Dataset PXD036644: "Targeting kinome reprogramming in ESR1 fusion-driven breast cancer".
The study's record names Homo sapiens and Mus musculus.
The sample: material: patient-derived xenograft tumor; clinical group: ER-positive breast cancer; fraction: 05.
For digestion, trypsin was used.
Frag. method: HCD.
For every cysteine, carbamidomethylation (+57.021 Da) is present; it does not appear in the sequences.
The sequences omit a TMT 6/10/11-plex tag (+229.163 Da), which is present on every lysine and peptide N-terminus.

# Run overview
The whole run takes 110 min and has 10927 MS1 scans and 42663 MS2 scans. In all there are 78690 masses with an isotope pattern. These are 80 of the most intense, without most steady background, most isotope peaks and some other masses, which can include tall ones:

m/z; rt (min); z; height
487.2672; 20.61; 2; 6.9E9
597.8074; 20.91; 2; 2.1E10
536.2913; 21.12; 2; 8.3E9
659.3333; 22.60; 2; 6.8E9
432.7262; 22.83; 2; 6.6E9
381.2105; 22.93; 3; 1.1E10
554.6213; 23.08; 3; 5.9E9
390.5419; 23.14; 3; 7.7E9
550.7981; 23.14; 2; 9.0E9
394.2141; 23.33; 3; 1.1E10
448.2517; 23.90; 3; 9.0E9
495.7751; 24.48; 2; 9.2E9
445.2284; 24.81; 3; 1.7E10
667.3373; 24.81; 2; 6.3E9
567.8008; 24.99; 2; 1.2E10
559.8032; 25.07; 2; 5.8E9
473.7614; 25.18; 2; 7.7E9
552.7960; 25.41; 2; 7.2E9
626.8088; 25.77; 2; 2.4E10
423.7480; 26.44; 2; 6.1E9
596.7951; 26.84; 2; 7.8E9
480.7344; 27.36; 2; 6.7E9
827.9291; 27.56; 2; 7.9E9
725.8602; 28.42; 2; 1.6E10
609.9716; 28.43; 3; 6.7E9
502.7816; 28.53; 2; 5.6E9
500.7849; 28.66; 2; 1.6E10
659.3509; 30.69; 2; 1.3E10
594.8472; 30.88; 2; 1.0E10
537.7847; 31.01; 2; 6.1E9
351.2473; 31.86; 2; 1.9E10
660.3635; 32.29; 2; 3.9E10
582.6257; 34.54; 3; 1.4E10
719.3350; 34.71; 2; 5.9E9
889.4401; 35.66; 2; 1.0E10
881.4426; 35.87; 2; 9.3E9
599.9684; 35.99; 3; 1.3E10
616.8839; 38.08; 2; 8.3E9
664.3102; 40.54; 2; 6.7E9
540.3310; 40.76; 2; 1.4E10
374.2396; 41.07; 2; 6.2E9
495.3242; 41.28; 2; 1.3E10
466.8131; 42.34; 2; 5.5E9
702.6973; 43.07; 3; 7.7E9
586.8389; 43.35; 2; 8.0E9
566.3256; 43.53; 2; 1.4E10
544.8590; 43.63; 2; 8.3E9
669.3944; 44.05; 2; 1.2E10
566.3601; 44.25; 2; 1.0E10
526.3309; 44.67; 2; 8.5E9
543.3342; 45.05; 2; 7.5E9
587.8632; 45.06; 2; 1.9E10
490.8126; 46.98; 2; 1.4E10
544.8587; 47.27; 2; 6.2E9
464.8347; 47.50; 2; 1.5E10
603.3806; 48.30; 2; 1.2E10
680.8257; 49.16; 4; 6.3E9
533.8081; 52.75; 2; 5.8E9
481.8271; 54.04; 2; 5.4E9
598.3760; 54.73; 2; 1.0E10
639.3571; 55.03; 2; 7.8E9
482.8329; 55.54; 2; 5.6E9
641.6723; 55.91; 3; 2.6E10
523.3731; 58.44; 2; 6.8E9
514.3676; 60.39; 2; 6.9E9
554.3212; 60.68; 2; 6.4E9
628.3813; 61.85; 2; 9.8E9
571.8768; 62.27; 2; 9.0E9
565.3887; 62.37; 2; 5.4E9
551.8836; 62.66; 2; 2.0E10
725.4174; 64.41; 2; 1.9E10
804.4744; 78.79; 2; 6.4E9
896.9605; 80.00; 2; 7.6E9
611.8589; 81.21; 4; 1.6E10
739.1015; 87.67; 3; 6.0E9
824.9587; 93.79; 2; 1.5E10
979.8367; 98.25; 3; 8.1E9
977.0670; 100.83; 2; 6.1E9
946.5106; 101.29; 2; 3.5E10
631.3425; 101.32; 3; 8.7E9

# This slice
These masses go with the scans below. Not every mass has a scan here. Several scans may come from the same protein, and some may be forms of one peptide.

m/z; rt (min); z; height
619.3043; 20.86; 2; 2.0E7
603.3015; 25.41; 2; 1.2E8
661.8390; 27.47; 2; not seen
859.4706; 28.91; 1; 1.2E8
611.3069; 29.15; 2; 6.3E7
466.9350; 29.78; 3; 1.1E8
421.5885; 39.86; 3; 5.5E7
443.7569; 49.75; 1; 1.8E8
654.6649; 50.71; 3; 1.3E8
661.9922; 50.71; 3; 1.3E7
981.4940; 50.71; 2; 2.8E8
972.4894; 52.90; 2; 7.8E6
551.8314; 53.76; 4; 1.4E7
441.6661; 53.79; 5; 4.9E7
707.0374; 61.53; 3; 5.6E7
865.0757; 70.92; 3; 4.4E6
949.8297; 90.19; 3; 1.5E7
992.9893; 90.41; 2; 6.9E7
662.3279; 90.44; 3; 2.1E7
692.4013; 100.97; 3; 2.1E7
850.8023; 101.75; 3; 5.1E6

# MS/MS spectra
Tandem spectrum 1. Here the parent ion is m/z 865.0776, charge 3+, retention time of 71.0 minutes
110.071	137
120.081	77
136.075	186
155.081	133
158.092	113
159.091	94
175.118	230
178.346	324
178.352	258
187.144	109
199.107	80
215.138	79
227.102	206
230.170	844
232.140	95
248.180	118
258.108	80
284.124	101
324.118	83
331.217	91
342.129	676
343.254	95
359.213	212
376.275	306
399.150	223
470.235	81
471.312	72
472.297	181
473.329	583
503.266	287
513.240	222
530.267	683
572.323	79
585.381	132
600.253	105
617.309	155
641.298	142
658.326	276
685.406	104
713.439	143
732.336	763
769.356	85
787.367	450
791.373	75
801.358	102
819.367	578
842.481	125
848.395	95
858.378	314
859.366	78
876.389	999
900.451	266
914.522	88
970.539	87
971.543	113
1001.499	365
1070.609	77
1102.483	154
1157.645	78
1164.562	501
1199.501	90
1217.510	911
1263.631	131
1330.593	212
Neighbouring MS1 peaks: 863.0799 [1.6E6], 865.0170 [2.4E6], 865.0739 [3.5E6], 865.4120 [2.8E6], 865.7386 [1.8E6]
Candidate sequences:
  GTDNDSGPEDLVYTIEQPSNGR [very high, 99%]
Fragment annotation:
110.071	137	?
120.081	77	?
136.075	186	Imm-Y
155.081	133	GP internal
158.092	113	y1-17
159.091	94	?
175.118	230	y1
178.346	324	?
178.352	258	?
187.144	109	TI-28 internal
199.107	80	PE-28 internal
215.138	79	TI internal
227.102	206	PE internal
230.170	844	whole tag
232.140	95	y2
248.180	118	?
258.108	80	EQ internal
284.124	101	GPE internal
324.118	83	PED-18 internal
331.217	91	?
342.129	676	PED internal
343.254	95	?
359.213	212	?
376.275	306	?
399.150	223	GPED internal
470.235	81	?
471.312	72	?
472.297	181	?
473.329	583	?
503.266	287	b3
513.240	222	y5-17
530.267	683	y5
572.323	79	?
585.381	132	?
600.253	105	?
617.309	155	b4
641.298	142	y6-17
658.326	276	y6
685.406	104	?
713.439	143	?
732.336	763	b5
769.356	85	y7-18
787.367	450	y7
791.373	75	a6
801.358	102	b6-18
819.367	578	b6
842.481	125	?
848.395	95	a7
858.378	314	b7-18
859.366	78	b7-17
876.389	999	b7
900.451	266	y8
914.522	88	?
970.539	87	?
971.543	113	?
1001.499	365	y9
1070.609	77	?
1102.483	154	b9
1157.645	78	?
1164.562	501	y10
1199.501	90	b10-18
1217.510	911	b10
1263.631	131	y11
1330.593	212	b11

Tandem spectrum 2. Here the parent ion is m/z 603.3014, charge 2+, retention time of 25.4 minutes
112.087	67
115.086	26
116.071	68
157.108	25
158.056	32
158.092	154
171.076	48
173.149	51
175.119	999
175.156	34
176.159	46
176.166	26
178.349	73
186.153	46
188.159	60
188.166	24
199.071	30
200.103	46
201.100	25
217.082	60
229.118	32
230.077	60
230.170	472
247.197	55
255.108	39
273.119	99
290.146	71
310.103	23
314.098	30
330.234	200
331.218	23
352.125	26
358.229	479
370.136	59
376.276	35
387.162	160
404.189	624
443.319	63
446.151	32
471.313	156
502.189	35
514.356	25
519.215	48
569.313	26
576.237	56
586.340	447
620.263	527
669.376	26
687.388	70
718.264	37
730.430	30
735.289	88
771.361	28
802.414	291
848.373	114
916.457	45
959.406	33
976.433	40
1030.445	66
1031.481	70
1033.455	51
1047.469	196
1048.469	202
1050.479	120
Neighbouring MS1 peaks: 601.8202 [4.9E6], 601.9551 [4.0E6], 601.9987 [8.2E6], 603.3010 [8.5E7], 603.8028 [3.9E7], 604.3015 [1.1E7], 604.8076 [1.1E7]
Candidate sequences:
  QIDTDNDR [very high, 99%]
Fragment annotation:
112.087	67	Imm-R-17
115.086	26	?
116.071	68	?
157.108	25	y1-18
158.056	32	?
158.092	154	y1-17
171.076	48	?
173.149	51	?
175.119	999	y1
175.156	34	?
176.159	46	?
176.166	26	?
178.349	73	?
186.153	46	?
188.159	60	?
188.166	24	?
199.071	30	DT-18 internal
200.103	46	?
201.100	25	?
217.082	60	DT internal
229.118	32	ID internal
230.077	60	DN internal
230.170	472	whole tag
247.197	55	?
255.108	39	?
273.119	99	y2-17
290.146	71	y2
310.103	23	?
314.098	30	?
330.234	200	a1
331.218	23	?
352.125	26	?
358.229	479	b1
370.136	59	?
376.276	35	?
387.162	160	y3-17
404.189	624	y3
443.319	63	a2
446.151	32	DTDN internal
471.313	156	b2
502.189	35	y4-17
514.356	25	?
519.215	48	y4
569.313	26	b3-17
576.237	56	?
586.340	447	b3
620.263	527	y5
669.376	26	b4-18
687.388	70	b4
718.264	37	y6-17
730.430	30	?
735.289	88	y6
771.361	28	?
802.414	291	b5
848.373	114	y7
916.457	45	b6
959.406	33	?
976.433	40	?
1030.445	66	?
1031.481	70	b7
1033.455	51	?
1047.469	196	?
1048.469	202	?
1050.479	120	?

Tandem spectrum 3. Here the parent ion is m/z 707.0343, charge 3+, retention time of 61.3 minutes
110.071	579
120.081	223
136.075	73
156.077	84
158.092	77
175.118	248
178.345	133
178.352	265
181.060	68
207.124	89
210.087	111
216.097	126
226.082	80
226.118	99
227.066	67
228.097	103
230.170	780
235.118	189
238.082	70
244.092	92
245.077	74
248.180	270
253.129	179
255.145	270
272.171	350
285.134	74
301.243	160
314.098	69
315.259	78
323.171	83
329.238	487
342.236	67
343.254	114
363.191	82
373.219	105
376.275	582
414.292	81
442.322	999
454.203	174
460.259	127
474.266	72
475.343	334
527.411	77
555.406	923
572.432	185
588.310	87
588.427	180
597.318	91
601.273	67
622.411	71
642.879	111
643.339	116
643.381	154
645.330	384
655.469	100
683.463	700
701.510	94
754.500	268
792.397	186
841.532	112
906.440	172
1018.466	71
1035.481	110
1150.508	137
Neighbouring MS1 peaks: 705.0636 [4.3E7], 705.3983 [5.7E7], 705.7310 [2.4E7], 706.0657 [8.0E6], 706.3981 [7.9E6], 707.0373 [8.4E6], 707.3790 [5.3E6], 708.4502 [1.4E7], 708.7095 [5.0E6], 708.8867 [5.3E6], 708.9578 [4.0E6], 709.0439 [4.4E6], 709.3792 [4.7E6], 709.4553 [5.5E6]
Candidate sequences:
  VLLQASQDENFGNTTPR [very high, 99%]
Fragment annotation:
110.071	579	?
120.081	223	Imm-F
136.075	73	?
156.077	84	?
158.092	77	y1-17
175.118	248	y1
178.345	133	?
178.352	265	?
181.060	68	?
207.124	89	?
210.087	111	?
216.097	126	SQ internal
226.082	80	?
226.118	99	?
227.066	67	DE-18 internal
228.097	103	?
230.170	780	whole tag
235.118	189	?
238.082	70	?
244.092	92	QD internal
245.077	74	DE internal
248.180	270	?
253.129	179	?
255.145	270	y2-17
272.171	350	y2
285.134	74	?
301.243	160	a1
314.098	69	?
315.259	78	?
323.171	83	y6^2
329.238	487	b1
342.236	67	?
343.254	114	?
363.191	82	?
373.219	105	y3
376.275	582	?
414.292	81	?
442.322	999	b2
454.203	174	?
460.259	127	?
474.266	72	y4
475.343	334	?
527.411	77	a3
555.406	923	b3
572.432	185	?
588.310	87	y5
588.427	180	?
597.318	91	?
601.273	67	?
622.411	71	?
642.879	111	?
643.339	116	?
643.381	154	?
645.330	384	y6
655.469	100	a4
683.463	700	b4
701.510	94	?
754.500	268	b5
792.397	186	y7
841.532	112	b6
906.440	172	y8
1018.466	71	?
1035.481	110	y9
1150.508	137	y10

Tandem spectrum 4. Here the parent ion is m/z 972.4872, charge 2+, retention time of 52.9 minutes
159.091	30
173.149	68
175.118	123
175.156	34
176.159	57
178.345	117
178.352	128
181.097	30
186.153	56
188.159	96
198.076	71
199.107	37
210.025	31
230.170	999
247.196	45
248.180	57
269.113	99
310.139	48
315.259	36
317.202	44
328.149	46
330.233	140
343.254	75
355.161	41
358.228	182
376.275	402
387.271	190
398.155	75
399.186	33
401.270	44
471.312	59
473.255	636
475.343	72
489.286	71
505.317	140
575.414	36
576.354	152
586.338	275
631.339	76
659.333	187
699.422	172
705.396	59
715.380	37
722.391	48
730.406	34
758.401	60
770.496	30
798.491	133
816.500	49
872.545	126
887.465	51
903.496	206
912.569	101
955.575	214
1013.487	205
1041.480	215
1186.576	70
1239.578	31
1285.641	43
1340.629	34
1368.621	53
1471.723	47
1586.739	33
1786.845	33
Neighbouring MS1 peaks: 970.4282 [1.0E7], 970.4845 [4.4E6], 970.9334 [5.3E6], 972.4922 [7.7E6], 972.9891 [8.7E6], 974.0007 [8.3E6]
Candidate sequences:
  QDWVD(-h2o)GEPTEAEK [moderate, 80%]
  QDWVDGE(-h2o)PTEAEK [very low, 5%]
Fragment annotation, taking the likeliest candidate:
159.091	30	Imm-W
173.149	68	?
175.118	123	?
175.156	34	?
176.159	57	?
178.345	117	?
178.352	128	?
181.097	30	?
186.153	56	?
188.159	96	?
198.076	71	?
199.107	37	?
210.025	31	?
230.170	999	whole tag
247.196	45	?
248.180	57	?
269.113	99	?
310.139	48	EPT-18 internal
315.259	36	?
317.202	44	?
328.149	46	EPT internal
330.233	140	a1
343.254	75	?
355.161	41	?
358.228	182	b1
376.275	402	y1
387.271	190	?
398.155	75	?
399.186	33	PTEA internal
401.270	44	?
471.312	59	?
473.255	636	b2
475.343	72	?
489.286	71	?
505.317	140	y2
575.414	36	?
576.354	152	y3
586.338	275	?
631.339	76	a3
659.333	187	b3
699.422	172	?
705.396	59	y4
715.380	37	?
722.391	48	?
730.406	34	a4
758.401	60	b4
770.496	30	?
798.491	133	?
816.500	49	?
872.545	126	?
887.465	51	?
903.496	206	y6
912.569	101	?
955.575	214	?
1013.487	205	a7
1041.480	215	b7
1186.576	70	y9
1239.578	31	b9
1285.641	43	y10
1340.629	34	a10
1368.621	53	b10
1471.723	47	y11
1586.739	33	y12
1786.845	33	?

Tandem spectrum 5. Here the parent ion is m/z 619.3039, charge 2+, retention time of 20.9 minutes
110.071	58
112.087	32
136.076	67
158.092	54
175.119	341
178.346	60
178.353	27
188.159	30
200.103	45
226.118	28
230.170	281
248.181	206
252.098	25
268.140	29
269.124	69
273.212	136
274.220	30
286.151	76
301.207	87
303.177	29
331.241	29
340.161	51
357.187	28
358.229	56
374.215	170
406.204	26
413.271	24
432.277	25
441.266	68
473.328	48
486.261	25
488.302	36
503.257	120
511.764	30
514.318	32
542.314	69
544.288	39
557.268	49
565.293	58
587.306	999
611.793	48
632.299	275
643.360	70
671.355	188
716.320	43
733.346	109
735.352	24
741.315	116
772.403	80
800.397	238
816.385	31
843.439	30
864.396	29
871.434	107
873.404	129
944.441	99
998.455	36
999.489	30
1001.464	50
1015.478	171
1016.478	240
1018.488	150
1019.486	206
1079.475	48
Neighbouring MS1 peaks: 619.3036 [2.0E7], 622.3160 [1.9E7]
Candidate sequences:
  AGM(ox)TEEAQR [very high, 99%]
Fragment annotation:
110.071	58	?
112.087	32	Imm-R-17
136.076	67	?
158.092	54	y1-17
175.119	341	y1
178.346	60	?
178.353	27	?
188.159	30	?
200.103	45	?
226.118	28	?
230.170	281	whole tag
248.181	206	?
252.098	25	?
268.140	29	?
269.124	69	?
273.212	136	a1
274.220	30	?
286.151	76	y2-17
301.207	87	b1
303.177	29	y2
331.241	29	?
340.161	51	?
357.187	28	y3-17
358.229	56	b2
374.215	170	y3
406.204	26	?
413.271	24	?
432.277	25	?
441.266	68	b3-64
473.328	48	?
486.261	25	?
488.302	36	?
503.257	120	y4
511.764	30	?
514.318	32	?
542.314	69	b4-64
544.288	39	?
557.268	49	?
565.293	58	?
587.306	999	precursor-64^2
611.793	48	?
632.299	275	y5
643.360	70	?
671.355	188	b5-64
716.320	43	y6-17
733.346	109	y6
735.352	24	b5
741.315	116	?
772.403	80	?
800.397	238	b6-64
816.385	31	y7-64
843.439	30	?
864.396	29	b6
871.434	107	b7-64
873.404	129	y8-64
944.441	99	?
998.455	36	?
999.489	30	b8-64
1001.464	50	?
1015.478	171	?
1016.478	240	?
1018.488	150	?
1019.486	206	?
1079.475	48	?

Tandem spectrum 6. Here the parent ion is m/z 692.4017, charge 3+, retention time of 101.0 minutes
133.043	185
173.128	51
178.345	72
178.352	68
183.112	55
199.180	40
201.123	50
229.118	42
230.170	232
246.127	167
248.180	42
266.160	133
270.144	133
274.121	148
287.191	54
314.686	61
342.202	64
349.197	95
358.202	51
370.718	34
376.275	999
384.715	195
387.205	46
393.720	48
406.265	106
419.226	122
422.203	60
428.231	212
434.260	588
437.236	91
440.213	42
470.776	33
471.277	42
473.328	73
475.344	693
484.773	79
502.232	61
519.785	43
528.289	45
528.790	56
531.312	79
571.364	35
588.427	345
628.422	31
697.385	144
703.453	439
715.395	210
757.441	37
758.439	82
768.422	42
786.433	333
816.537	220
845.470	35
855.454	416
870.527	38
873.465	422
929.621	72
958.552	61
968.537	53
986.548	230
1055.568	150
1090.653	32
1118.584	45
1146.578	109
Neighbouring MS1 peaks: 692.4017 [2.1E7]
Candidate sequences:
  GFPPSASLCLLDLVK [very high, 99%]
Fragment annotation:
133.043	185	Imm-C(cam)
173.128	51	SL-28 internal
178.345	72	?
178.352	68	?
183.112	55	SL-18 internal
199.180	40	?
201.123	50	SL internal
229.118	42	LD internal
230.170	232	whole tag
246.127	167	LC-28 internal
248.180	42	?
266.160	133	?
270.144	133	?
274.121	148	LC internal
287.191	54	b1
314.686	61	?
342.202	64	LLD internal
349.197	95	?
358.202	51	?
370.718	34	?
376.275	999	y1
384.715	195	?
387.205	46	LCL internal
393.720	48	?
406.265	106	a2
419.226	122	?
422.203	60	?
428.231	212	?
434.260	588	b2
437.236	91	?
440.213	42	PPSAS internal
470.776	33	?
471.277	42	?
473.328	73	?
475.344	693	y2
484.773	79	?
502.232	61	CLLD internal
519.785	43	?
528.289	45	?
528.790	56	?
531.312	79	b3
571.364	35	?
588.427	345	y3
628.422	31	?
697.385	144	b5-18
703.453	439	y4
715.395	210	b5
757.441	37	?
758.439	82	a6
768.422	42	b6-18
786.433	333	b6
816.537	220	y5
845.470	35	a7
855.454	416	b7-18
870.527	38	?
873.465	422	b7
929.621	72	y6
958.552	61	a8
968.537	53	b8-18
986.548	230	b8
1055.568	150	?
1090.653	32	?
1118.584	45	a9
1146.578	109	b9

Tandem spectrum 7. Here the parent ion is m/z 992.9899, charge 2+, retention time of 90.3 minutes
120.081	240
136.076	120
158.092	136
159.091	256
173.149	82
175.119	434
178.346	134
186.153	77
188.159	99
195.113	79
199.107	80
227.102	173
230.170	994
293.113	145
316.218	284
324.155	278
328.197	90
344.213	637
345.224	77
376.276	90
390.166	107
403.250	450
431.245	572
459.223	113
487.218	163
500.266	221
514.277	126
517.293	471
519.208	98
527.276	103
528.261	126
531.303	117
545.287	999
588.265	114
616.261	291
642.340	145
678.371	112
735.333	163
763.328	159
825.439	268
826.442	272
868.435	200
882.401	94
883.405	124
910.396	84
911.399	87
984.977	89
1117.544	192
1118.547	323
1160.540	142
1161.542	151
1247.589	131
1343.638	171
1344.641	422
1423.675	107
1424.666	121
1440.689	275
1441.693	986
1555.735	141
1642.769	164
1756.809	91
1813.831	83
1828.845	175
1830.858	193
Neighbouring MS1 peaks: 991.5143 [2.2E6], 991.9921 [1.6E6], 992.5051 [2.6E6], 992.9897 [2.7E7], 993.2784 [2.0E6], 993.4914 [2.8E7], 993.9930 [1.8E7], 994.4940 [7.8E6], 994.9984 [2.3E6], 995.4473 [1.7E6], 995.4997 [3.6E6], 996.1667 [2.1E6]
Candidate sequences:
  NSNPPEYEFFWGLR [very high, 99%]
Fragment annotation:
120.081	240	Imm-F
136.076	120	Imm-Y
158.092	136	y1-17
159.091	256	Imm-W
173.149	82	?
175.119	434	y1
178.346	134	?
186.153	77	?
188.159	99	?
195.113	79	PP internal
199.107	80	PE-28 internal
227.102	173	PE internal
230.170	994	whole tag
293.113	145	EY internal
316.218	284	a1
324.155	278	PPE internal
328.197	90	y3-17
344.213	637	b1
345.224	77	y3
376.276	90	?
390.166	107	PEY internal
403.250	450	a2
431.245	572	b2
459.223	113	?
487.218	163	PPEY internal
500.266	221	?
514.277	126	y4-17
517.293	471	a3
519.208	98	PEYE internal
527.276	103	b3-18
528.261	126	b3-17
531.303	117	y4
545.287	999	b3
588.265	114	?
616.261	291	PPEYE internal
642.340	145	b4
678.371	112	y5
735.333	163	?
763.328	159	PPEYEF internal
825.439	268	y6
826.442	272	y6 isotope
868.435	200	b6
882.401	94	?
883.405	124	?
910.396	84	?
911.399	87	?
984.977	89	?
1117.544	192	y8
1118.547	323	?
1160.540	142	b8
1161.542	151	b8 isotope
1247.589	131	?
1343.638	171	y10
1344.641	422	?
1423.675	107	y11-17
1424.666	121	?
1440.689	275	y11
1441.693	986	?
1555.735	141	?
1642.769	164	?
1756.809	91	?
1813.831	83	?
1828.845	175	?
1830.858	193	?

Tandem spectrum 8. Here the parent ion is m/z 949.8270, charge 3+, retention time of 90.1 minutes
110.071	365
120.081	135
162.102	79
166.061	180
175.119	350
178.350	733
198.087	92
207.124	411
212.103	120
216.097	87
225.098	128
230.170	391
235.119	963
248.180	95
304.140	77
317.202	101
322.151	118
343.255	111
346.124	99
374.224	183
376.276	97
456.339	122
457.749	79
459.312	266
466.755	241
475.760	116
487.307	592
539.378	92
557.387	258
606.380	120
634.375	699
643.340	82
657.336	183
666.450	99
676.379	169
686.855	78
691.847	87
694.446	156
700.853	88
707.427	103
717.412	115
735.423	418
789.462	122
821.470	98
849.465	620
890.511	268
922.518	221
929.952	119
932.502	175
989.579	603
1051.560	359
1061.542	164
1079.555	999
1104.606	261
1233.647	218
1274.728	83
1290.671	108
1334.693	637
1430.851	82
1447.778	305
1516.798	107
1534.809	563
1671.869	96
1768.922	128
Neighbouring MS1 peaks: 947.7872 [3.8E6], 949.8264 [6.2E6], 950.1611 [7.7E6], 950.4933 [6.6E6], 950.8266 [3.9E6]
Candidate sequences:
  SGLFTNTEPHSITEDVTISAVMLR [very high, 99%]
Fragment annotation:
110.071	365	Imm-H
120.081	135	Imm-F
162.102	79	?
166.061	180	?
175.119	350	y1
178.350	733	?
198.087	92	TN-18 internal
207.124	411	PH-28 internal
212.103	120	?
216.097	87	TN internal
225.098	128	HS internal
230.170	391	whole tag
235.119	963	PH internal
248.180	95	?
304.140	77	PHS-18 internal
317.202	101	b1
322.151	118	PHS internal
343.255	111	?
346.124	99	TED internal
374.224	183	b2
376.276	97	?
456.339	122	?
457.749	79	?
459.312	266	a3
466.755	241	?
475.760	116	?
487.307	592	b3
539.378	92	?
557.387	258	?
606.380	120	a4
634.375	699	b4
643.340	82	?
657.336	183	b10^2
666.450	99	?
676.379	169	y6
686.855	78	?
691.847	87	b11-18^2
694.446	156	?
700.853	88	b11^2
707.427	103	a5
717.412	115	b5-18
735.423	418	b5
789.462	122	y7
821.470	98	a6
849.465	620	b6
890.511	268	y8
922.518	221	?
929.952	119	b15^2
932.502	175	b7-18
989.579	603	y9
1051.560	359	a8
1061.542	164	b8-18
1079.555	999	b8
1104.606	261	y10
1233.647	218	y11
1274.728	83	?
1290.671	108	?
1334.693	637	y12
1430.851	82	?
1447.778	305	y13
1516.798	107	y14-18
1534.809	563	y14
1671.869	96	y15
1768.922	128	y16

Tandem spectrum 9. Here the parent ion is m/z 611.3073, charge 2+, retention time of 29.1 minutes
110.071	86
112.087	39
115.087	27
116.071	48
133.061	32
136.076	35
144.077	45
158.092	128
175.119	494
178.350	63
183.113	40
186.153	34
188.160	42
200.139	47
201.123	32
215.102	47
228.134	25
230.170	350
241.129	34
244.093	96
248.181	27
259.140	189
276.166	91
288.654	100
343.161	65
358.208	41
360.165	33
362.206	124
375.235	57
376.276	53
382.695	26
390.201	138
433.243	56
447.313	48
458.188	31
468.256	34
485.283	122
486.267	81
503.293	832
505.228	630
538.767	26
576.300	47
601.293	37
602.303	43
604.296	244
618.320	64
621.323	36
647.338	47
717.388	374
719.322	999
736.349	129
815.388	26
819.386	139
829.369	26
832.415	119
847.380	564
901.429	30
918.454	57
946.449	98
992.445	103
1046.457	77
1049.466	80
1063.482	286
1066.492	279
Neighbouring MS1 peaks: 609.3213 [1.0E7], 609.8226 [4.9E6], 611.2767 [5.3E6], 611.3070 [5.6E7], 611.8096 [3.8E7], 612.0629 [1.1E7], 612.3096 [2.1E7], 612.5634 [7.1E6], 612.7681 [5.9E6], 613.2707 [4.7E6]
Candidate sequences:
  CDVDQVTR [very high, 99%]
Fragment annotation:
110.071	86	?
112.087	39	Imm-R-17
115.087	27	?
116.071	48	?
133.061	32	?
136.076	35	?
144.077	45	?
158.092	128	y1-17
175.119	494	y1
178.350	63	?
183.113	40	VT-18 internal
186.153	34	?
188.160	42	?
200.139	47	QV-28 internal
201.123	32	VT internal
215.102	47	DV internal
228.134	25	QV internal
230.170	350	whole tag
241.129	34	?
244.093	96	DQ internal
248.181	27	?
259.140	189	y2-17
276.166	91	y2
288.654	100	?
343.161	65	VDQ internal
358.208	41	y3-17
360.165	33	?
362.206	124	a1
375.235	57	y3
376.276	53	?
382.695	26	?
390.201	138	b1
433.243	56	?
447.313	48	?
458.188	31	DVDQ internal
468.256	34	?
485.283	122	y4-18
486.267	81	y4-17
503.293	832	y4
505.228	630	b2
538.767	26	?
576.300	47	a3
601.293	37	y5-17
602.303	43	precursor-18^2
604.296	244	b3
618.320	64	y5
621.323	36	?
647.338	47	?
717.388	374	y6
719.322	999	b4
736.349	129	?
815.388	26	y7-17
819.386	139	a5
829.369	26	b5-18
832.415	119	y7
847.380	564	b5
901.429	30	?
918.454	57	a6
946.449	98	b6
992.445	103	?
1046.457	77	?
1049.466	80	?
1063.482	286	?
1066.492	279	?

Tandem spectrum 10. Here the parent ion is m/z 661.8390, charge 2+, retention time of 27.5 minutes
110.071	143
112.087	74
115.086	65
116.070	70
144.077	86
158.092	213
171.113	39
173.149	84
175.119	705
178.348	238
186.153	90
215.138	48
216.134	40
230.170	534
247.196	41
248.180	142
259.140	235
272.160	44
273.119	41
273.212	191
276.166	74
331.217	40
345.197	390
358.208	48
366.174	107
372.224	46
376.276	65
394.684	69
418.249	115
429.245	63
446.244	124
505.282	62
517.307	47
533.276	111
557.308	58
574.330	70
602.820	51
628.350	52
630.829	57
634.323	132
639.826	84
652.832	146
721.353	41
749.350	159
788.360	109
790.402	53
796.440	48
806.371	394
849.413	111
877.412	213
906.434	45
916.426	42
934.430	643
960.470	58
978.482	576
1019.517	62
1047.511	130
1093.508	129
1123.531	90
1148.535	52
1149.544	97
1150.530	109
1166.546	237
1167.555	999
Candidate sequences:
  DTSESGAGLTR [very high, 99%]
Fragment annotation:
110.071	143	?
112.087	74	Imm-R-17
115.086	65	?
116.070	70	?
144.077	86	?
158.092	213	y1-17
171.113	39	GL internal
173.149	84	?
175.119	705	y1
178.348	238	?
186.153	90	?
215.138	48	LT internal
216.134	40	?
230.170	534	whole tag
247.196	41	?
248.180	142	?
259.140	235	y2-17
272.160	44	GLT internal
273.119	41	SGAG internal
273.212	191	?
276.166	74	y2
331.217	40	?
345.197	390	b1
358.208	48	?
366.174	107	?
372.224	46	y3-17
376.276	65	?
394.684	69	?
418.249	115	a2
429.245	63	y4-17
446.244	124	b2
505.282	62	a3
517.307	47	y5
533.276	111	b3
557.308	58	y6-17
574.330	70	y6
602.820	51	?
628.350	52	?
630.829	57	?
634.323	132	?
639.826	84	?
652.832	146	precursor-18^2
721.353	41	a5
749.350	159	b5
788.360	109	b6-18
790.402	53	y8
796.440	48	?
806.371	394	b6
849.413	111	a7
877.412	213	b7
906.434	45	a8
916.426	42	b8-18
934.430	643	b8
960.470	58	y10-18
978.482	576	y10
1019.517	62	a9
1047.511	130	b9
1093.508	129	?
1123.531	90	?
1148.535	52	?
1149.544	97	?
1150.530	109	?
1166.546	237	?
1167.555	999	?

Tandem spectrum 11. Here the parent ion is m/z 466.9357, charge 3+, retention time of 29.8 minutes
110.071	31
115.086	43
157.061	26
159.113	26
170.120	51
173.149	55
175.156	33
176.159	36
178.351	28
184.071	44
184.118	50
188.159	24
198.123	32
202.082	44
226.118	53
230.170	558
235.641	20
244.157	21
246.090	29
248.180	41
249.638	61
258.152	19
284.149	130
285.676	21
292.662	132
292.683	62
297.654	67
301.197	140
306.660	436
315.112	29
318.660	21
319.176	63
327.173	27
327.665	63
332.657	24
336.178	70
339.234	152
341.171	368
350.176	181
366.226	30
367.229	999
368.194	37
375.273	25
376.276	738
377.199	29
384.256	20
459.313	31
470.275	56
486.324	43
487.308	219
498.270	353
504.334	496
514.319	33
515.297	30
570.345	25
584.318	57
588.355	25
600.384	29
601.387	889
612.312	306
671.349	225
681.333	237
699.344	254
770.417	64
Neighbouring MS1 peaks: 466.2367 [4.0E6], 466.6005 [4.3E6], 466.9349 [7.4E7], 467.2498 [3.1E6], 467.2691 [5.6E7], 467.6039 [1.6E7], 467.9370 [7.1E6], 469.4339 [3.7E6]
Candidate sequences:
  HMNSVPQK [very high, 99%]
Fragment annotation:
110.071	31	Imm-H
115.086	43	?
157.061	26	?
159.113	26	?
170.120	51	?
173.149	55	?
175.156	33	?
176.159	36	?
178.351	28	?
184.071	44	NS-18 internal
184.118	50	b1^2
188.159	24	?
198.123	32	PQ-28 internal
202.082	44	NS internal
226.118	53	PQ internal
230.170	558	whole tag
235.641	20	?
244.157	21	y2-17^2
246.090	29	MN internal
248.180	41	?
249.638	61	b2^2
258.152	19	?
284.149	130	?
285.676	21	?
292.662	132	?
292.683	62	y3-17^2
297.654	67	b3-18^2
301.197	140	y3^2
306.660	436	b3^2
315.112	29	?
318.660	21	?
319.176	63	?
327.173	27	?
327.665	63	?
332.657	24	?
336.178	70	?
339.234	152	a1
341.171	368	b4-18^2
350.176	181	b4^2
366.226	30	?
367.229	999	b1
368.194	37	?
375.273	25	?
376.276	738	y1
377.199	29	?
384.256	20	?
459.313	31	?
470.275	56	a2
486.324	43	y2-18
487.308	219	y2-17
498.270	353	b2
504.334	496	y2
514.319	33	?
515.297	30	?
570.345	25	?
584.318	57	a3
588.355	25	?
600.384	29	?
601.387	889	y3
612.312	306	b3
671.349	225	a4
681.333	237	b4-18
699.344	254	b4
770.417	64	?

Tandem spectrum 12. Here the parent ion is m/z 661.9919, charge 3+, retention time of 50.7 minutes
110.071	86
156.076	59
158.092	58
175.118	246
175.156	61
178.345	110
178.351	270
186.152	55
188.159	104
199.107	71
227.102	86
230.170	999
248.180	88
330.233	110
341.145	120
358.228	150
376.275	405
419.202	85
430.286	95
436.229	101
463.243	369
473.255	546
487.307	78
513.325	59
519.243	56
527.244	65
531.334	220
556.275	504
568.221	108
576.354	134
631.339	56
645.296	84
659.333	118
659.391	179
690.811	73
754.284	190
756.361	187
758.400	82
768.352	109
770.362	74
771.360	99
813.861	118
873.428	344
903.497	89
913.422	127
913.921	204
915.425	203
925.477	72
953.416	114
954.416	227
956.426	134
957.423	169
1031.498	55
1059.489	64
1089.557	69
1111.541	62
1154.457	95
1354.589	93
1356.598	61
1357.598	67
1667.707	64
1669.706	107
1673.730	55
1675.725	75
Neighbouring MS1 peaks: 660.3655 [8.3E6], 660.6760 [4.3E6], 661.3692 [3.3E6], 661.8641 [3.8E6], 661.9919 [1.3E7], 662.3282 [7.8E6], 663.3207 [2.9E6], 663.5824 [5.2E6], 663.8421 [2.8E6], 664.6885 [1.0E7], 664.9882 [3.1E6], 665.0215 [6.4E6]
Candidate sequences: unassigned

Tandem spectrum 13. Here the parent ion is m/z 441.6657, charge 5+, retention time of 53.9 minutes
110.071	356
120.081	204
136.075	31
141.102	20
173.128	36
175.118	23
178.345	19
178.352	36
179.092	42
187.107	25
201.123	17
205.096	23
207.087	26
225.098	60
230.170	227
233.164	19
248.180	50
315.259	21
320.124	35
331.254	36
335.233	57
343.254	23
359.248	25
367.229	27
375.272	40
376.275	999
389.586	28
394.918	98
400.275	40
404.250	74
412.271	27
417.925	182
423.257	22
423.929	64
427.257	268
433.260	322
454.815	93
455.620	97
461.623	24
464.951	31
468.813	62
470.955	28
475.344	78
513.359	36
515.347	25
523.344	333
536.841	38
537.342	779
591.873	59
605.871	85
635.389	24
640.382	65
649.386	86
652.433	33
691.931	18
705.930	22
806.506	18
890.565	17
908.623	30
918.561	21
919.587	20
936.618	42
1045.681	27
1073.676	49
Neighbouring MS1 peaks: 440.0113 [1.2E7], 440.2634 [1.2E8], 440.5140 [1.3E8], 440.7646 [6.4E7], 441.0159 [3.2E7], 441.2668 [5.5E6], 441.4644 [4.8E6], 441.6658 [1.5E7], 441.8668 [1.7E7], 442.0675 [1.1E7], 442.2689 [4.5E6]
Candidate sequences:
  LGLRPGIHHSLFGDVK [very high, 99%]
Fragment annotation:
110.071	356	Imm-H
120.081	204	Imm-F
136.075	31	?
141.102	20	?
173.128	36	SL-28 internal
175.118	23	?
178.345	19	?
178.352	36	?
179.092	42	?
187.107	25	?
201.123	17	SL internal
205.096	23	FG internal
207.087	26	HS-18 internal
225.098	60	HS internal
230.170	227	whole tag
233.164	19	?
248.180	50	?
315.259	21	a1
320.124	35	FGD internal
331.254	36	?
335.233	57	b4^2
343.254	23	b1
359.248	25	y1-17
367.229	27	?
375.272	40	?
376.275	999	y1
389.586	28	?
394.918	98	?
400.275	40	b2
404.250	74	b9^3
412.271	27	b6^2
417.925	182	?
423.257	22	?
423.929	64	?
427.257	268	?
433.260	322	b10^3
454.815	93	?
455.620	97	?
461.623	24	?
464.951	31	?
468.813	62	b7^2
470.955	28	b11^3
475.344	78	y2
513.359	36	b3
515.347	25	?
523.344	333	?
536.841	38	?
537.342	779	b8^2
591.873	59	?
605.871	85	b9^2
635.389	24	?
640.382	65	b10-18^2
649.386	86	b10^2
652.433	33	b4-17
691.931	18	?
705.930	22	b11^2
806.506	18	b6-17
890.565	17	?
908.623	30	a7
918.561	21	?
919.587	20	b7-17
936.618	42	b7
1045.681	27	a8
1073.676	49	b8

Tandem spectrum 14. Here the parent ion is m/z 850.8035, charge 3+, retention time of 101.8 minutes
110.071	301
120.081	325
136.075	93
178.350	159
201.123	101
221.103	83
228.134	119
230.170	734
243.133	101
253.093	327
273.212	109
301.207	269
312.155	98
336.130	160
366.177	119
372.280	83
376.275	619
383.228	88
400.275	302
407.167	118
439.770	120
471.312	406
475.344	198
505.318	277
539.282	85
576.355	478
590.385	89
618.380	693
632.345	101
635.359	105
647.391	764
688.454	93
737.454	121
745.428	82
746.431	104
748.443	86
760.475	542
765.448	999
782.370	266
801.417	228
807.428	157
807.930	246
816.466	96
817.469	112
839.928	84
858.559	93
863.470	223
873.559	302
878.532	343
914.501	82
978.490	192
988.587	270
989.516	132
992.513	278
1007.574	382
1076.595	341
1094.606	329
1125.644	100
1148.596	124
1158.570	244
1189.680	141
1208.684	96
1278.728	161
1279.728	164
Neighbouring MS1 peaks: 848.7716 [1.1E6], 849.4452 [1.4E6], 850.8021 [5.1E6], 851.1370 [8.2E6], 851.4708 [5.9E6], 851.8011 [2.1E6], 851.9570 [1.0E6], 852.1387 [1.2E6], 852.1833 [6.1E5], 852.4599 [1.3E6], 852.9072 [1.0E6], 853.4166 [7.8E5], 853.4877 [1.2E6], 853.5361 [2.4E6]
Candidate sequences:
  AVAFFLESIAM(ox)HDIIAAEK [very high, 99%]
Fragment annotation:
110.071	301	Imm-H
120.081	325	Imm-F
136.075	93	?
178.350	159	?
201.123	101	SI internal
221.103	83	?
228.134	119	?
230.170	734	whole tag
243.133	101	LE internal
253.093	327	HD internal
273.212	109	a1
301.207	269	b1
312.155	98	?
336.130	160	?
366.177	119	HDI internal
372.280	83	a2
376.275	619	y1
383.228	88	?
400.275	302	b2
407.167	118	?
439.770	120	?
471.312	406	b3
475.344	198	?
505.318	277	y2
539.282	85	?
576.355	478	y3
590.385	89	a4
618.380	693	b4
632.345	101	?
635.359	105	?
647.391	764	y4
688.454	93	?
737.454	121	a5
745.428	82	?
746.431	104	?
748.443	86	?
760.475	542	y5
765.448	999	b5
782.370	266	?
801.417	228	?
807.428	157	?
807.930	246	?
816.466	96	?
817.469	112	?
839.928	84	?
858.559	93	?
863.470	223	?
873.559	302	y6
878.532	343	b6
914.501	82	?
978.490	192	?
988.587	270	y7
989.516	132	?
992.513	278	?
1007.574	382	b7
1076.595	341	b8-18
1094.606	329	b8
1125.644	100	y8
1148.596	124	?
1158.570	244	?
1189.680	141	b9-18
1208.684	96	y9-64
1278.728	161	b10
1279.728	164	b10 isotope

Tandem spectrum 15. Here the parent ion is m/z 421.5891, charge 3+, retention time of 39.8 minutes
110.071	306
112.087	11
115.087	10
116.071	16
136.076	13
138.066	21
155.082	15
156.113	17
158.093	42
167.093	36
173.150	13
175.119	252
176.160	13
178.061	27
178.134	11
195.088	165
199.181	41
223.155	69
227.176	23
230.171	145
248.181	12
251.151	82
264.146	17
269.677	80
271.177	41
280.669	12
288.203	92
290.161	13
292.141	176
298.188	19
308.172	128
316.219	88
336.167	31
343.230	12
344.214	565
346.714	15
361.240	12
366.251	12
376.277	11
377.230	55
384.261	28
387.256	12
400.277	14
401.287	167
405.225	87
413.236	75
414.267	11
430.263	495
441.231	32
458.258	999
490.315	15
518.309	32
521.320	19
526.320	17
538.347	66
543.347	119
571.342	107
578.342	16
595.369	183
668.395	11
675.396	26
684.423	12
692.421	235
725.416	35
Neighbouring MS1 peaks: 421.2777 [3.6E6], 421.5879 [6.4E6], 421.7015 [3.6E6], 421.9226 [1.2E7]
Candidate sequences:
  NNLPGHLLR [very high, 99%]
Fragment annotation:
110.071	306	Imm-H
112.087	11	Imm-R-17
115.087	10	?
116.071	16	?
136.076	13	?
138.066	21	?
155.082	15	PG internal
156.113	17	?
158.093	42	y1-17
167.093	36	GH-28 internal
173.150	13	?
175.119	252	y1
176.160	13	?
178.061	27	?
178.134	11	?
195.088	165	GH internal
199.181	41	LL-28 internal
223.155	69	HL-28 internal
227.176	23	LL internal
230.171	145	whole tag
248.181	12	?
251.151	82	HL internal
264.146	17	?
269.677	80	y4^2
271.177	41	y2-17
280.669	12	?
288.203	92	y2
290.161	13	?
292.141	176	PGH internal
298.188	19	y5^2
308.172	128	GHL internal
316.219	88	a1
336.167	31	?
343.230	12	?
344.214	565	b1
346.714	15	y6^2
361.240	12	?
366.251	12	?
376.277	11	?
377.230	55	?
384.261	28	y3-17
387.256	12	?
400.277	14	?
401.287	167	y3
405.225	87	LPGH internal
413.236	75	?
414.267	11	?
430.263	495	a2
441.231	32	b2-17
458.258	999	b2
490.315	15	?
518.309	32	PGHLL internal
521.320	19	y4-17
526.320	17	?
538.347	66	y4
543.347	119	a3
571.342	107	b3
578.342	16	y5-17
595.369	183	y5
668.395	11	b4
675.396	26	y6-17
684.423	12	?
692.421	235	y6
725.416	35	b5

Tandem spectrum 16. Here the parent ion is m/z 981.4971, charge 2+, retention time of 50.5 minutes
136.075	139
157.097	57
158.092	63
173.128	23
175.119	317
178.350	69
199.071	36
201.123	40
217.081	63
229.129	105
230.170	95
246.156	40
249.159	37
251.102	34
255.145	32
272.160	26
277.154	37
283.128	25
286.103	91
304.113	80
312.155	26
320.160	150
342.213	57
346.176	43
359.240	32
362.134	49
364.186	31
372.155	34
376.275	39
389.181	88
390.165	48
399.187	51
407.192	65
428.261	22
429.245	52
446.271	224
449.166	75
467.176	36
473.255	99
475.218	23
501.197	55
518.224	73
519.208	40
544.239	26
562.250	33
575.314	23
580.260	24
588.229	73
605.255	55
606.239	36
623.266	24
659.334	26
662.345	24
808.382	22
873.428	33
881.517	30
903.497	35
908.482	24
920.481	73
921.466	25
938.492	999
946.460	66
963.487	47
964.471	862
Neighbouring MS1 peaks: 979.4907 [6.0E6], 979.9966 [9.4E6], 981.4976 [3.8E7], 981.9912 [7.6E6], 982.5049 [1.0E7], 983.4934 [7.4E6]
Candidate sequences:
  QDWVDGEPTEAEK [high, 90%]
Fragment annotation:
136.075	139	?
157.097	57	?
158.092	63	?
173.128	23	?
175.119	317	?
178.350	69	?
199.071	36	?
201.123	40	?
217.081	63	?
229.129	105	?
230.170	95	whole tag
246.156	40	?
249.159	37	?
251.102	34	?
255.145	32	?
272.160	26	?
277.154	37	?
283.128	25	?
286.103	91	?
304.113	80	?
312.155	26	?
320.160	150	?
342.213	57	?
346.176	43	?
359.240	32	?
362.134	49	?
364.186	31	?
372.155	34	?
376.275	39	y1
389.181	88	?
390.165	48	?
399.187	51	?
407.192	65	?
428.261	22	?
429.245	52	?
446.271	224	?
449.166	75	?
467.176	36	?
473.255	99	b2
475.218	23	?
501.197	55	?
518.224	73	?
519.208	40	?
544.239	26	?
562.250	33	?
575.314	23	?
580.260	24	?
588.229	73	?
605.255	55	?
606.239	36	?
623.266	24	?
659.334	26	b3
662.345	24	?
808.382	22	?
873.428	33	b5
881.517	30	?
903.497	35	y6
908.482	24	?
920.481	73	?
921.466	25	?
938.492	999	?
946.460	66	?
963.487	47	?
964.471	862	?

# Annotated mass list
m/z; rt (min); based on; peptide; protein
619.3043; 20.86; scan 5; AGM(ox)TEEAQR; NUP107
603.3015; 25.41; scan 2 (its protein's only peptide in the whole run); QIDTDNDR; Fkbp7 (rests on one peptide)
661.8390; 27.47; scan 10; DTSESGAGLTR; MAGED2
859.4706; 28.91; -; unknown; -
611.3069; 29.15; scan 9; CDVDQVTR; PRKDC
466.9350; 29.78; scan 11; HMNSVPQK; NUP107
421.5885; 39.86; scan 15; NNLPGHLLR; NUP107
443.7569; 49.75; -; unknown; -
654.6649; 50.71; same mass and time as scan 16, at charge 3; QDWVDGEPTEAEK; PRKDC
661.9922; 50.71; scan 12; unknown; -
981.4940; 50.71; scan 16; QDWVDGEPTEAEK; PRKDC
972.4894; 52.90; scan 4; QDWVD(-h2o)GEPTEAEK (site uncertain); PRKDC
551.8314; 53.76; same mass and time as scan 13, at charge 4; LGLRPGIHHSLFGDVK; MAGED2
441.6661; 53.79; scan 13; LGLRPGIHHSLFGDVK; MAGED2
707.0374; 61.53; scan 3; VLLQASQDENFGNTTPR; NUP107
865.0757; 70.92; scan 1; GTDNDSGPEDLVYTIEQPSNGR; Cspg4
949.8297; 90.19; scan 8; SGLFTNTEPHSITEDVTISAVMLR; NUP107
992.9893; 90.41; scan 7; NSNPPEYEFFWGLR; MAGED2
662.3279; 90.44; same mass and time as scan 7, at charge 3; NSNPPEYEFFWGLR; MAGED2
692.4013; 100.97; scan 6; GFPPSASLCLLDLVK; PRKDC
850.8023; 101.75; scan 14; AVAFFLESIAM(ox)HDIIAAEK; PRKDC

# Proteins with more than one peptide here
- Scans 3, 5, 8, 11 and 15: 5 peptides of Nuclear pore complex protein Nup107 (NUP107, P57740). These scans cover residues 32-48, 119-142, 356-364, 540-548 and 766-773 of its 925 residues.
- Scans 4, 6, 9, 14 and 16: 4 peptides of DNA-dependent protein kinase catalytic subunit (PRKDC, P78527). These scans cover residues 974-981, 1156-1170, 1293-1311 and 2979-2991 of its 4128 residues.
- Scans 7, 10 and 13: 3 peptides of Melanoma-associated antigen D2 (MAGED2, Q9UNF1). These scans cover residues 3-13, 398-413 and 433-446 of its 606 residues.